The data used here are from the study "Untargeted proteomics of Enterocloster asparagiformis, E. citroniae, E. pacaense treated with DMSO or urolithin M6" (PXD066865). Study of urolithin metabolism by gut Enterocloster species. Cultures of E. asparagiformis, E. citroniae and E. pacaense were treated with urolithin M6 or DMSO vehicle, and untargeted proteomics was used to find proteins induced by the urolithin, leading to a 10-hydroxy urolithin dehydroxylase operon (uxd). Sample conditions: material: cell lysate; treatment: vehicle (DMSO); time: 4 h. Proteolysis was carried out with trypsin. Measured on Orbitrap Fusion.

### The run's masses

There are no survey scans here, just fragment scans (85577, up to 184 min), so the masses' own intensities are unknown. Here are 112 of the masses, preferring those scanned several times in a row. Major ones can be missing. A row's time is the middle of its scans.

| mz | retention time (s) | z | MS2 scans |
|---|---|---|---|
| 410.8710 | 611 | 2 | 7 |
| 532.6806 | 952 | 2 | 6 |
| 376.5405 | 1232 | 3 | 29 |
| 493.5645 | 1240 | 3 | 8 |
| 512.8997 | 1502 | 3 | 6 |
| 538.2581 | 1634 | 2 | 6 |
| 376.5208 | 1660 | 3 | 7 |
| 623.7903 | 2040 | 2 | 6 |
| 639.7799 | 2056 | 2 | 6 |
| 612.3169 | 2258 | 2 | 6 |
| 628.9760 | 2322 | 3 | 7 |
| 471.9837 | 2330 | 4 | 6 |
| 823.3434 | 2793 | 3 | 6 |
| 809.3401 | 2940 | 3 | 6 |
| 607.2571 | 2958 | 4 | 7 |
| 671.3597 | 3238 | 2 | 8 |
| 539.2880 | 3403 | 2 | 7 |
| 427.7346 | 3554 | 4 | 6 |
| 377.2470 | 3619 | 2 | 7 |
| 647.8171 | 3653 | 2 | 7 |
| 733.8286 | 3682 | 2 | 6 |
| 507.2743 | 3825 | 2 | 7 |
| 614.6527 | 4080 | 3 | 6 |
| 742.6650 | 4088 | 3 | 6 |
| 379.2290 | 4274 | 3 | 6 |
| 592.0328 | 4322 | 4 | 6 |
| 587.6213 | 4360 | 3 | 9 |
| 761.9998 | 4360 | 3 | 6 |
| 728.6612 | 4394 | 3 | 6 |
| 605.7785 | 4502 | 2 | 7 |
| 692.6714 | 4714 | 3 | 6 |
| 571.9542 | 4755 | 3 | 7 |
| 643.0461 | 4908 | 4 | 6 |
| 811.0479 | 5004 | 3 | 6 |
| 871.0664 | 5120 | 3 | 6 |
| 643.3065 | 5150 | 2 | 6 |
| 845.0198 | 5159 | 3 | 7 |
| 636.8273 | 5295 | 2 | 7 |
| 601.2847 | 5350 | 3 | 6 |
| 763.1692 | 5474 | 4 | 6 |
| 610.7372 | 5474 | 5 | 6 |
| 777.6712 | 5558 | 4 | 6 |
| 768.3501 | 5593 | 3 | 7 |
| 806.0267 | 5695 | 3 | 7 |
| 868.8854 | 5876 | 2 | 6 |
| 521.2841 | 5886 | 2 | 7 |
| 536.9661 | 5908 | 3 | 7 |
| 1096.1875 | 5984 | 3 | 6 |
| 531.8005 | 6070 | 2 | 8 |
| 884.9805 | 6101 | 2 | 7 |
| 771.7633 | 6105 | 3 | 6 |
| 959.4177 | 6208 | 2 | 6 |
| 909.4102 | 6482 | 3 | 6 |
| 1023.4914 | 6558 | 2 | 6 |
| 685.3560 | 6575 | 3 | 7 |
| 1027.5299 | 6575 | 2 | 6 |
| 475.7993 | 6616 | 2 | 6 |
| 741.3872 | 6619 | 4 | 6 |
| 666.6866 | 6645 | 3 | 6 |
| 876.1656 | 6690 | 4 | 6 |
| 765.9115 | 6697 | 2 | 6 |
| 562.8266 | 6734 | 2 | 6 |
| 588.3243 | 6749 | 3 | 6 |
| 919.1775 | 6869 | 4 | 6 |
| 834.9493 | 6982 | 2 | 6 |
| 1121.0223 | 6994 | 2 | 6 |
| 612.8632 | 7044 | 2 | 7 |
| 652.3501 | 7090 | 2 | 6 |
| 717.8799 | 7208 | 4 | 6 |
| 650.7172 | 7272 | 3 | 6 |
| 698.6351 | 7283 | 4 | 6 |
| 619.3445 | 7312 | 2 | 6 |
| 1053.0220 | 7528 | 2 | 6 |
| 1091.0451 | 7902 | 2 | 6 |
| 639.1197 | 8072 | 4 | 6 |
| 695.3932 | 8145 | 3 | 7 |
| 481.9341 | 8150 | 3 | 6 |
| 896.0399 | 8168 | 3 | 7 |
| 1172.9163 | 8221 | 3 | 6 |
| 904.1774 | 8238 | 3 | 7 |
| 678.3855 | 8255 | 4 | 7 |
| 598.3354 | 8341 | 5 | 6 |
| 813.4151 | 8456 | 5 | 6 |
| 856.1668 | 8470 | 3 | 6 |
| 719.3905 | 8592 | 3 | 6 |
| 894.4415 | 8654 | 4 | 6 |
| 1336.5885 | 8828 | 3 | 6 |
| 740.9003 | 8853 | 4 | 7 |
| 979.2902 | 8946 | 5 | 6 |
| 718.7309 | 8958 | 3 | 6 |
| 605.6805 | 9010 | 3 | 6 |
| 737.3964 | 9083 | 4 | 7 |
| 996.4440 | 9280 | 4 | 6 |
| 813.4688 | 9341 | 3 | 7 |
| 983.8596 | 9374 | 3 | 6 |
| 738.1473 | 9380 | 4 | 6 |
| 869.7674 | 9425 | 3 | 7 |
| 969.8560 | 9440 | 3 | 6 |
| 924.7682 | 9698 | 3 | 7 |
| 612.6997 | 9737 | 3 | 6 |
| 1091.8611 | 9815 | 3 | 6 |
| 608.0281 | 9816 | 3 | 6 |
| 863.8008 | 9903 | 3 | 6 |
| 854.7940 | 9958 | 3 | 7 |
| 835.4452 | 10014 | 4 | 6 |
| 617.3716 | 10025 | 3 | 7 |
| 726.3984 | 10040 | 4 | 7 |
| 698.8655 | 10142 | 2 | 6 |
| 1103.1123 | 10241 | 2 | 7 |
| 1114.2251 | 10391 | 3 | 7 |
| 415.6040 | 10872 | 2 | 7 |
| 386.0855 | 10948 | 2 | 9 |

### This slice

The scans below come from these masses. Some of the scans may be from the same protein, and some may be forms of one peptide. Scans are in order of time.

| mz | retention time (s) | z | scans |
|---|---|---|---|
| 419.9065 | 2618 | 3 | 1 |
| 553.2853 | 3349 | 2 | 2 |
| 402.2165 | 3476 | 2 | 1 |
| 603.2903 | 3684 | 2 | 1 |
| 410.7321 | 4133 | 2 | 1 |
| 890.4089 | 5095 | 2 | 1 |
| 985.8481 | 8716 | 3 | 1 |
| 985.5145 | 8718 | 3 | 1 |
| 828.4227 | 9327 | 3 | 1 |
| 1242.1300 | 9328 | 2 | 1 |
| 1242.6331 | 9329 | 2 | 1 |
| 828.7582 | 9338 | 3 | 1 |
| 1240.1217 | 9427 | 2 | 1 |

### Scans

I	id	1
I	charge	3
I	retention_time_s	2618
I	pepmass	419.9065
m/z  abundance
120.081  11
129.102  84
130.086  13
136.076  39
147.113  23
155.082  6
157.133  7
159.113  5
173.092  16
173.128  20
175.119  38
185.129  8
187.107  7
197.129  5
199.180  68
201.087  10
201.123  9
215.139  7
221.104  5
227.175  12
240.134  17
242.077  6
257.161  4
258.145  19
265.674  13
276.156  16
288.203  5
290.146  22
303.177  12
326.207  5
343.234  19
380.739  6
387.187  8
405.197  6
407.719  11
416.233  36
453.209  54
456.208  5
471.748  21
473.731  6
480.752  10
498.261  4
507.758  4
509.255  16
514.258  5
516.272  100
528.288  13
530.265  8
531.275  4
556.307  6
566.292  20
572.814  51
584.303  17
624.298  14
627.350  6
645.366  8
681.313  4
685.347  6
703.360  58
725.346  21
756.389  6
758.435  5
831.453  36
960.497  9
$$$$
Peak assignments: {"147.113": "y1 +K", "276.156": "y2 +E", "405.197": "y3 +E", "703.360": "y6 +GQI", "831.453": "y7 +K", "416.233": "y7++", "960.497": "y8 +E", "480.752": "y8++", "516.272": "y9++ +A", "572.814": "y10++ +L", "227.175": "b2 +LL", "556.307": "b10++", "129.102": "y1-H2O", "130.086": "y1-NH3", "258.145": "y2-H2O", "387.187": "y3-H2O", "685.347": "y6-H2O", "407.719": "y7-NH3++", "471.748": "y8-H2O++", "507.758": "y9-NH3++", "199.180": "a2", "157.133": "int(LA-CO)", "173.092": "int(AE-CO)", "185.129": "int(LA)", "201.087": "int(AE)"}
Interpretation: LLAEKGQIEEK 0.99
Source protein: Phosphoribosylformylglycinamidine cyclo-ligase (purM, C0D493, [Clostridium] asparagiforme)

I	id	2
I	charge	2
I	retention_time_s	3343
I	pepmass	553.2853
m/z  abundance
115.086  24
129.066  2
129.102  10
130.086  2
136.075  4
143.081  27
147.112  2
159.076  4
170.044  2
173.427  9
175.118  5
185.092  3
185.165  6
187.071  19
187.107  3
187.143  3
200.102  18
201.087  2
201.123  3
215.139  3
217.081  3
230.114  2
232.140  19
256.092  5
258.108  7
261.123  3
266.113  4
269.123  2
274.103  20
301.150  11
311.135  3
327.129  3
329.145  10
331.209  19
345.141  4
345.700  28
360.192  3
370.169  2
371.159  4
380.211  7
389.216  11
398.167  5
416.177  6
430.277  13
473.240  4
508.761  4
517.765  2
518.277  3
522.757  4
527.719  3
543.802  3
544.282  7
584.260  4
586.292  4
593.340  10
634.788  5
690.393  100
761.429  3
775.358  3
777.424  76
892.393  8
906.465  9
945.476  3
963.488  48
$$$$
Peak assignments: {"175.118": "y1 +R", "232.140": "y2 +G", "331.209": "y3 +V", "430.277": "y4 +V", "593.340": "y5 +Y", "690.393": "y6 +P", "345.700": "y6++", "777.424": "y7 +S", "389.216": "y7++", "906.465": "y8 +E", "963.488": "y9 +G", "517.765": "y10++ +A", "143.081": "b2 +AA", "200.102": "b3 +G", "329.145": "b4 +E", "416.177": "b5 +S", "775.358": "b8 +PYV", "380.211": "y7-H2O++", "945.476": "y9-H2O", "473.240": "y9-H2O++", "508.761": "y10-H2O++", "311.135": "b4-H2O", "398.167": "b5-H2O", "115.086": "a2", "301.150": "a4", "544.282": "precursor-H2O++", "129.066": "int(AG)", "159.076": "int(GE-CO)", "185.092": "int(SP)", "187.071": "int(GE)", "217.081": "int(ES)", "256.092": "int(GES-H2O)", "258.108": "int(AGE)", "261.123": "int(PY)", "274.103": "int(GES)", "345.141": "int(AGES)", "360.192": "int(PYV)", "371.159": "int(GESP)", "136.075": "Y immonium"}
Interpretation: AAGESPYVVGR 0.99
Source protein: Phosphoribosylformylglycinamidine cyclo-ligase (purM, C0D493, [Clostridium] asparagiforme)

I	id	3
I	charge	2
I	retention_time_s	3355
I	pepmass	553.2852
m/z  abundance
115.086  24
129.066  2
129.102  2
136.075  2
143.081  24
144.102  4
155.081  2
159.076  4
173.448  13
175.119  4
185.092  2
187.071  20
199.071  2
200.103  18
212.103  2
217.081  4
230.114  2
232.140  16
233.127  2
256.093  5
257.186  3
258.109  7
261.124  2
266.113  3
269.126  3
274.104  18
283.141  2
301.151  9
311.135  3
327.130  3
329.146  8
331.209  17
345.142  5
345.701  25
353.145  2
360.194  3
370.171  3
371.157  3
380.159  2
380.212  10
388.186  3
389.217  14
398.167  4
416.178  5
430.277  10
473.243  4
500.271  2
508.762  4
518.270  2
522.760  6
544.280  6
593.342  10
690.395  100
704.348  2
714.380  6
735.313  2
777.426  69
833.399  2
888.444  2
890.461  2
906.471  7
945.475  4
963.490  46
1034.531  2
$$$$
Same precursor as scan 2 and at about the same time. Recurring here: that scan's y4, y5, y6, y6++, y7, y7++, y8 and y9.
Peak assignments: {"175.119": "y1 +R", "232.140": "y2 +G", "331.209": "y3 +V", "430.277": "y4 +V", "593.342": "y5 +Y", "690.395": "y6 +P", "345.701": "y6++", "777.426": "y7 +S", "389.217": "y7++", "906.471": "y8 +E", "963.490": "y9 +G", "1034.531": "y10 +A", "143.081": "b2 +AA", "200.103": "b3 +G", "329.146": "b4 +E", "416.178": "b5 +S", "380.212": "y7-H2O++", "945.475": "y9-H2O", "473.243": "y9-H2O++", "508.762": "y10-H2O++", "311.135": "b4-H2O", "398.167": "b5-H2O", "115.086": "a2", "301.151": "a4", "388.186": "a5", "544.280": "precursor-H2O++", "129.066": "int(AG)", "159.076": "int(GE-CO)", "185.092": "int(SP)", "187.071": "int(GE)", "199.071": "int(ES-H2O)", "217.081": "int(ES)", "233.127": "int(PY-CO)", "256.093": "int(GES-H2O)", "258.109": "int(AGE)", "261.124": "int(PY)", "274.104": "int(GES)", "345.142": "int(AGES)", "360.194": "int(PYV)", "371.157": "int(GESP)", "136.075": "Y immonium"}
Interpretation: AAGESPYVVGR 0.99
Source protein: Phosphoribosylformylglycinamidine cyclo-ligase (purM, C0D493, [Clostridium] asparagiforme)

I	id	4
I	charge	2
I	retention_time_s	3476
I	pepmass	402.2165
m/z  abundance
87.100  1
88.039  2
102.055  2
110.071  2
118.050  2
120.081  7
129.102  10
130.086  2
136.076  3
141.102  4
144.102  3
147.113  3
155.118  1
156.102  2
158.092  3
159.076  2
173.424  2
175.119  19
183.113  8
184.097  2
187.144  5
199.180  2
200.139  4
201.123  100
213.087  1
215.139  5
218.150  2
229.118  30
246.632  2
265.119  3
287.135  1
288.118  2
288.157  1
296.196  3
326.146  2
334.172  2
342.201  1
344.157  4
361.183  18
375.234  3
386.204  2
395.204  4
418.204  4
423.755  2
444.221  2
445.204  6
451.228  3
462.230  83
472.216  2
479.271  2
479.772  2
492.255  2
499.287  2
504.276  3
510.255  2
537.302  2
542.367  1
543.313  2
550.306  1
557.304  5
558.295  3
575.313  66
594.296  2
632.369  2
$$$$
Peak assignments: {"175.119": "y1 +R", "361.183": "y3 +GE", "462.230": "y4 +T", "575.313": "y5 +I", "288.157": "y5++", "229.118": "b2 +DL", "342.201": "b3 +I", "158.092": "y1-NH3", "287.135": "y2-NH3", "344.157": "y3-NH3", "444.221": "y4-H2O", "445.204": "y4-NH3", "557.304": "y5-H2O", "88.039": "a1", "201.123": "a2", "159.076": "int(TG)", "187.144": "int(IT-CO)", "215.139": "int(IT)", "288.118": "int(TGE)", "102.055": "E immonium"}
Interpretation: DLITGER 0.90
Source protein: Phosphoribosylformylglycinamidine cyclo-ligase (purM, C0D493, [Clostridium] asparagiforme)

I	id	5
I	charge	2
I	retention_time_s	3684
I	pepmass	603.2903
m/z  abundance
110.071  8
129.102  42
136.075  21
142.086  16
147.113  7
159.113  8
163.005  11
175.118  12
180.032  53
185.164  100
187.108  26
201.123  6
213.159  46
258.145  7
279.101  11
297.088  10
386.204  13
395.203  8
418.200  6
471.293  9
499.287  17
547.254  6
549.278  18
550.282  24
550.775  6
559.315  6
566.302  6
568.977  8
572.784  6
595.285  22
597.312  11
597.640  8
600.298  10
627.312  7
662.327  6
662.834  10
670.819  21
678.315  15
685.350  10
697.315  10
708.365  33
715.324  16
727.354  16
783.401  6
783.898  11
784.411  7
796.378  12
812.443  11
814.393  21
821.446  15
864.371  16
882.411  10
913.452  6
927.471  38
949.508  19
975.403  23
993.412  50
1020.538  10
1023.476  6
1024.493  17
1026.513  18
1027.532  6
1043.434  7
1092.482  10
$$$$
Peak assignments: {"180.032": "y1 +C[+58.0055]", "279.101": "y2 +V", "678.315": "y6", "864.371": "y8 +GE", "993.412": "y9 +E", "1092.482": "y10 +V", "213.159": "b2 +IV", "812.443": "b8", "927.471": "b9 +D", "975.403": "y9-H2O", "185.164": "a2"}
Interpretation: IVEGEKGVDVC[+58.0055] 0.90
Source protein: Phosphoribosylformylglycinamidine cyclo-ligase (purM, C0D493, [Clostridium] asparagiforme)

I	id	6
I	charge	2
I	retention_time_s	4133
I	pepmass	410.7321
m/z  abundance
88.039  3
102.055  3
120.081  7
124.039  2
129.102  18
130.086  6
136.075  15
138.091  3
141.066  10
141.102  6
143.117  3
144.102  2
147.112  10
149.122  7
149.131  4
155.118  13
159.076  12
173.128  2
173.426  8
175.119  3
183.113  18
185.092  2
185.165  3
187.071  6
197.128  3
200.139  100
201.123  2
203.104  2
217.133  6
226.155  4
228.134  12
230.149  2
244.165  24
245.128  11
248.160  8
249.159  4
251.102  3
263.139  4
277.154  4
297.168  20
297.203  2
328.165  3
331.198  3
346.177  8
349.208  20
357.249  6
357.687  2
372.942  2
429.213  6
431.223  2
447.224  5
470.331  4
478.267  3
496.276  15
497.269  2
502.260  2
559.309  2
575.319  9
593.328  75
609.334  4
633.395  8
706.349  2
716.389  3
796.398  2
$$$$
Peak assignments: {"147.112": "y1 +K", "248.160": "y2 +T", "349.208": "y3 +T", "496.276": "y4 +F", "593.328": "y5 +P", "297.168": "y5++", "228.134": "b2 +NL", "129.102": "y1-H2O", "130.086": "y1-NH3", "230.149": "y2-H2O", "331.198": "y3-H2O", "478.267": "y4-H2O", "575.319": "y5-H2O", "200.139": "a2", "185.092": "int(TT-H2O)", "203.104": "int(TT)", "217.133": "int(PF-CO)", "245.128": "int(PF)", "328.165": "int(PFT-H2O)", "346.177": "int(PFT)", "447.224": "int(PFTT)", "120.081": "F immonium"}
Interpretation: NLPFTTK 0.90
Source protein: Phenylacetate-coenzyme A ligase (CLOSTASPAR_05073, C0D726, [Clostridium] asparagiforme)

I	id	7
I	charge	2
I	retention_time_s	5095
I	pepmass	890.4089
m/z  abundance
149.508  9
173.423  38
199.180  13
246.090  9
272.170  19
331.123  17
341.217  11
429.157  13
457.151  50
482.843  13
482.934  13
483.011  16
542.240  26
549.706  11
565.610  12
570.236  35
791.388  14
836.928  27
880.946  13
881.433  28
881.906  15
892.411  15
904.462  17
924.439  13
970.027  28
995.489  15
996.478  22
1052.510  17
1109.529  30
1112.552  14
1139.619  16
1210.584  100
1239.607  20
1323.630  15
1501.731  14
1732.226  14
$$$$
Peak assignments: {"272.170": "y2 +PR", "995.489": "y8", "1052.510": "y9 +G", "1109.529": "y10 +G", "1210.584": "y11 +T", "457.151": "b4", "570.236": "b5 +I", "542.240": "a5"}
Interpretation: AC[+58.0055]SHITGGGFYENIPR 0.90
Source protein: Phosphoribosylformylglycinamidine cyclo-ligase (purM, C0D493, [Clostridium] asparagiforme)

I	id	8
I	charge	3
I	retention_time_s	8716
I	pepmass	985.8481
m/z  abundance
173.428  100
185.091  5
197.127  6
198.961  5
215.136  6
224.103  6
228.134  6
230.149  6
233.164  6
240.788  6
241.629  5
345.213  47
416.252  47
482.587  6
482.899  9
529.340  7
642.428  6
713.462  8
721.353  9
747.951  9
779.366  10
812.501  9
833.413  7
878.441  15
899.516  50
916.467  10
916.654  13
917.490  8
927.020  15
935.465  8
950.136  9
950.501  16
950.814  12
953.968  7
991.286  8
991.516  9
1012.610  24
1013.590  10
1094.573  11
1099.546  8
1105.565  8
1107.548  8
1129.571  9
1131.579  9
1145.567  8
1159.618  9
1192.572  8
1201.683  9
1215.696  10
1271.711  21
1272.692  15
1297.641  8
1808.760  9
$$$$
Peak assignments: {"345.213": "y3 +PTK", "416.252": "y4 +A", "529.340": "y5 +I", "642.428": "y6 +L", "713.462": "y7 +A", "899.516": "y9 +GE", "1012.610": "y10 +L", "1271.711": "y13 +GTT", "721.353": "b12++", "230.149": "y2-H2O", "1297.641": "y24-NH3++", "228.134": "b4-NH3++", "1131.579": "b10-H2O", "833.413": "b14-H2O++", "215.136": "a2"}
Interpretation: ELTKEGLNTYYEELGTTLGEALIAPTK at M+1 0.90
Source protein: Phosphoribosylformylglycinamidine cyclo-ligase (purM, C0D493, [Clostridium] asparagiforme)

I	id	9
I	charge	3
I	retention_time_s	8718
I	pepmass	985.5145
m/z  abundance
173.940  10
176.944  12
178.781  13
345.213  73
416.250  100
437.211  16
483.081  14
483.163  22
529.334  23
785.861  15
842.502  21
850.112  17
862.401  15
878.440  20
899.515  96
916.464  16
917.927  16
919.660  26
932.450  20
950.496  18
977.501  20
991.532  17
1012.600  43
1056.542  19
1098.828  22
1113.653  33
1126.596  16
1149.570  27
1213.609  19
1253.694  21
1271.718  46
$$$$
Peak assignments: {"345.213": "y3 +PTK", "416.250": "y4 +A", "529.334": "y5 +I", "842.502": "y8 +EAL", "899.515": "y9 +G", "1012.600": "y10 +L", "1113.653": "y11 +T", "1271.718": "y13 +GT", "1149.570": "b10", "785.861": "b13++ +YEE", "1213.609": "b22++", "1253.694": "y13-H2O", "862.401": "b15-NH3++"}
Interpretation: ELTKEGLNTYYEELGTTLGEALIAPTK 0.90
Source protein: Phosphoribosylformylglycinamidine cyclo-ligase (purM, C0D493, [Clostridium] asparagiforme)

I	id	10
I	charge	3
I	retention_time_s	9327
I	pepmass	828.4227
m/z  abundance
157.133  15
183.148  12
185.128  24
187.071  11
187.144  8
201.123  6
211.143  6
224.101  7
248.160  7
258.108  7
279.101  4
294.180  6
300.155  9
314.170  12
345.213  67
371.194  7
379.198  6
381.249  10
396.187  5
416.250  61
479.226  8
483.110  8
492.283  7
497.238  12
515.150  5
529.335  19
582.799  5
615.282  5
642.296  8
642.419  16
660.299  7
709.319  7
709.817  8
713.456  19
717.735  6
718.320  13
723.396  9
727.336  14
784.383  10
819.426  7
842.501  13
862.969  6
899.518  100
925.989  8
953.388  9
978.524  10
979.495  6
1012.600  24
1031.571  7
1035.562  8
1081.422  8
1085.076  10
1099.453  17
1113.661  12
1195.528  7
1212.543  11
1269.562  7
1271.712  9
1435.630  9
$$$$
Against scan 9, the neutral mass is about 471.28 Da lighter. Recurring here: scan 9's y3, y4, y5, y8, y9, y10, y11 and y13.
Peak assignments: {"248.160": "y2 +TK", "345.213": "y3 +P", "416.250": "y4 +A", "529.335": "y5 +I", "642.419": "y6 +L", "713.456": "y7 +A", "842.501": "y8 +E", "899.518": "y9 +G", "1012.600": "y10 +L", "1113.661": "y11 +T", "1271.712": "y13 +GT", "187.071": "b2 +EG", "300.155": "b3 +L", "1099.453": "b9", "1212.543": "b10 +L", "1269.562": "b11 +G", "396.187": "b4-H2O", "497.238": "b5-H2O", "660.299": "b6-H2O", "953.388": "b8-NH3", "1195.528": "b10-NH3", "157.133": "int(AL-CO)", "185.128": "int(AL)", "258.108": "int(GEA)", "314.170": "int(EAL)", "371.194": "int(LGEA)"}
Interpretation: EGLNTYYEELGTTLGEALIAPTK 0.99
Source protein: Phosphoribosylformylglycinamidine cyclo-ligase (purM, C0D493, [Clostridium] asparagiforme)

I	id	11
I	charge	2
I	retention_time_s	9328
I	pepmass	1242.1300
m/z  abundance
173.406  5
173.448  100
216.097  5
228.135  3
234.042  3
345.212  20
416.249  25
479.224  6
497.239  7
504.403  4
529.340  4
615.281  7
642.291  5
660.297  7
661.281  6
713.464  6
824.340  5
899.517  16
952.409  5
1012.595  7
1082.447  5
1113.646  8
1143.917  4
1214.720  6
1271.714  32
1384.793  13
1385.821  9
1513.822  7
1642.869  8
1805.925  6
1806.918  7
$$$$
The same neutral mass as scan 10, in a different charge state and at about the same time. The peaks in common include scan 10's y3, y4, y5, y7, y9, y10, y11 and y13.
Peak assignments: {"345.212": "y3 +PTK", "416.249": "y4 +A", "529.340": "y5 +I", "713.464": "y7 +AL", "899.517": "y9 +GE", "1012.595": "y10 +L", "1113.646": "y11 +T", "1271.714": "y13 +GT", "1384.793": "y14 +L", "1513.822": "y15 +E", "1642.869": "y16 +E", "1805.925": "y17 +Y", "497.239": "b5-H2O", "660.297": "b6-H2O", "661.281": "b6-NH3", "824.340": "b7-NH3", "952.409": "b8-H2O", "1082.447": "b9-NH3", "216.097": "int(NT)", "228.135": "int(LN)", "1806.918": "y17 13C"}
Interpretation: EGLNTYYEELGTTLGEALIAPTK 0.99
Source protein: Phosphoribosylformylglycinamidine cyclo-ligase (purM, C0D493, [Clostridium] asparagiforme)

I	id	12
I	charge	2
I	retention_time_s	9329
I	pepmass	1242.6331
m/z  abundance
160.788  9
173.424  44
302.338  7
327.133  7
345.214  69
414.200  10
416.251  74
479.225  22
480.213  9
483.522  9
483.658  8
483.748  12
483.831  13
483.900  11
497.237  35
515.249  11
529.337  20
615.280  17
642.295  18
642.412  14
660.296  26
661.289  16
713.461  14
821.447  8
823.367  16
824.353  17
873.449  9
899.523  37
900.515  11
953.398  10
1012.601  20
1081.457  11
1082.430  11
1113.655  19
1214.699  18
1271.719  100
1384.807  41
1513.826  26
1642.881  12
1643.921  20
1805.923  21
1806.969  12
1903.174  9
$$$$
Peak assignments: {"345.214": "y3 +PTK", "416.251": "y4 +A", "529.337": "y5 +I", "642.412": "y6 +L", "713.461": "y7 +A", "899.523": "y9 +GE", "1012.601": "y10 +L", "1113.655": "y11 +T", "1214.699": "y12 +T", "1271.719": "y13 +G", "1384.807": "y14 +L", "1513.826": "y15 +E", "1642.881": "y16 +E", "1805.923": "y17 +Y", "414.200": "b4", "515.249": "b5 +T", "497.237": "b5-H2O", "660.296": "b6-H2O", "661.289": "b6-NH3", "823.367": "b7-H2O", "824.353": "b7-NH3", "953.398": "b8-NH3", "1081.457": "b9-H2O", "1082.430": "b9-NH3", "327.133": "int(YY)"}
Interpretation: EGLNTYYEELGTTLGEALIAPTK at M+1 0.99
Source protein: Phosphoribosylformylglycinamidine cyclo-ligase (purM, C0D493, [Clostridium] asparagiforme)

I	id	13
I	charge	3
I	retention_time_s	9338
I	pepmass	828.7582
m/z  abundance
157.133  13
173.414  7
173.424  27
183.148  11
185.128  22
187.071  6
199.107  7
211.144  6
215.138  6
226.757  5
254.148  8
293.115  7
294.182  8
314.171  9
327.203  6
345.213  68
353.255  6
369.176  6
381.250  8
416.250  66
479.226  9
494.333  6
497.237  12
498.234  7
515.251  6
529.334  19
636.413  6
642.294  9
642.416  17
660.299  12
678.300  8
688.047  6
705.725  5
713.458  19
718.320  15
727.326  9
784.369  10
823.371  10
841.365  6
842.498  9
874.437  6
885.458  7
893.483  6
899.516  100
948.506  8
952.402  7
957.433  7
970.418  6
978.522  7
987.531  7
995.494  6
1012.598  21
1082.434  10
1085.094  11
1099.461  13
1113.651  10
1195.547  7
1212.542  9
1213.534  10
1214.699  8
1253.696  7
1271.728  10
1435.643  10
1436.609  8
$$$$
Peak assignments: {"345.213": "y3 +PTK", "416.250": "y4 +A", "529.334": "y5 +I", "642.416": "y6 +L", "713.458": "y7 +A", "842.498": "y8 +E", "899.516": "y9 +G", "1012.598": "y10 +L", "1113.651": "y11 +T", "1214.699": "y12 +T", "1271.728": "y13 +G", "187.071": "b2 +EG", "515.251": "b5 +LNT", "678.300": "b6 +Y", "841.365": "b7 +Y", "970.418": "b8 +E", "1099.461": "b9 +E", "1212.542": "b10 +L", "327.203": "y3-H2O", "1253.696": "y13-H2O", "497.237": "b5-H2O", "660.299": "b6-H2O", "823.371": "b7-H2O", "952.402": "b8-H2O", "1082.434": "b9-NH3", "157.133": "int(AL-CO)", "185.128": "int(AL)", "199.107": "int(PT)", "215.138": "int(TL)", "293.115": "int(YE)", "314.171": "int(EAL)"}
Interpretation: EGLNTYYEELGTTLGEALIAPTK at M+1 0.99
Source protein: Phosphoribosylformylglycinamidine cyclo-ligase (purM, C0D493, [Clostridium] asparagiforme)

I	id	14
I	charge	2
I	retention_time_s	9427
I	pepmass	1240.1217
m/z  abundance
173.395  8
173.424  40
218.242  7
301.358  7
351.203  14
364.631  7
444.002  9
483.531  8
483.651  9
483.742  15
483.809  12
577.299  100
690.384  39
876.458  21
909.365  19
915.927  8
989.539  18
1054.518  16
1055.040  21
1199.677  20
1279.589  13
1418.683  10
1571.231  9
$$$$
Peak assignments: no ion series assigned
Interpretation: no reliable match

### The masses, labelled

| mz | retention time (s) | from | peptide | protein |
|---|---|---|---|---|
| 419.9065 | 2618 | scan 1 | LLAEKGQIEEK | purM |
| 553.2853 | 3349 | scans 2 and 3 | AAGESPYVVGR | purM |
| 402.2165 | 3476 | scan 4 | DLITGER | purM |
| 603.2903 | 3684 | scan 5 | IVEGEKGVDVC[+58.0055] | purM |
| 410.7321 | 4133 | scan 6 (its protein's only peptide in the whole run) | NLPFTTK | Phenylacetate-coenzyme A ligase (C0D726) (rests on one peptide) |
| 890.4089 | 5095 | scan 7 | AC[+58.0055]SHITGGGFYENIPR | purM |
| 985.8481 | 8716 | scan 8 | ELTKEGLNTYYEELGTTLGEALIAPTK at M+1 | purM |
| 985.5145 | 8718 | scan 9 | ELTKEGLNTYYEELGTTLGEALIAPTK | purM |
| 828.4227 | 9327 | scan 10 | EGLNTYYEELGTTLGEALIAPTK | purM |
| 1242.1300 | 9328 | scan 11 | EGLNTYYEELGTTLGEALIAPTK | purM |
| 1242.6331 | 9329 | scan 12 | EGLNTYYEELGTTLGEALIAPTK at M+1 | purM |
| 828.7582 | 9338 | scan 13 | EGLNTYYEELGTTLGEALIAPTK at M+1 | purM |
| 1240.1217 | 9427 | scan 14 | unlabelled | - |

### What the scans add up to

- Scans 1, 2, 3, 4, 5, 7, 8, 9, 10, 11, 12 and 13: 7 peptides of Phosphoribosylformylglycinamidine cyclo-ligase (purM, C0D493, [Clostridium] asparagiforme). These scans cover residues 165-171, 201-227, 245-260, 283-293 and 323-344 of its 344 residues.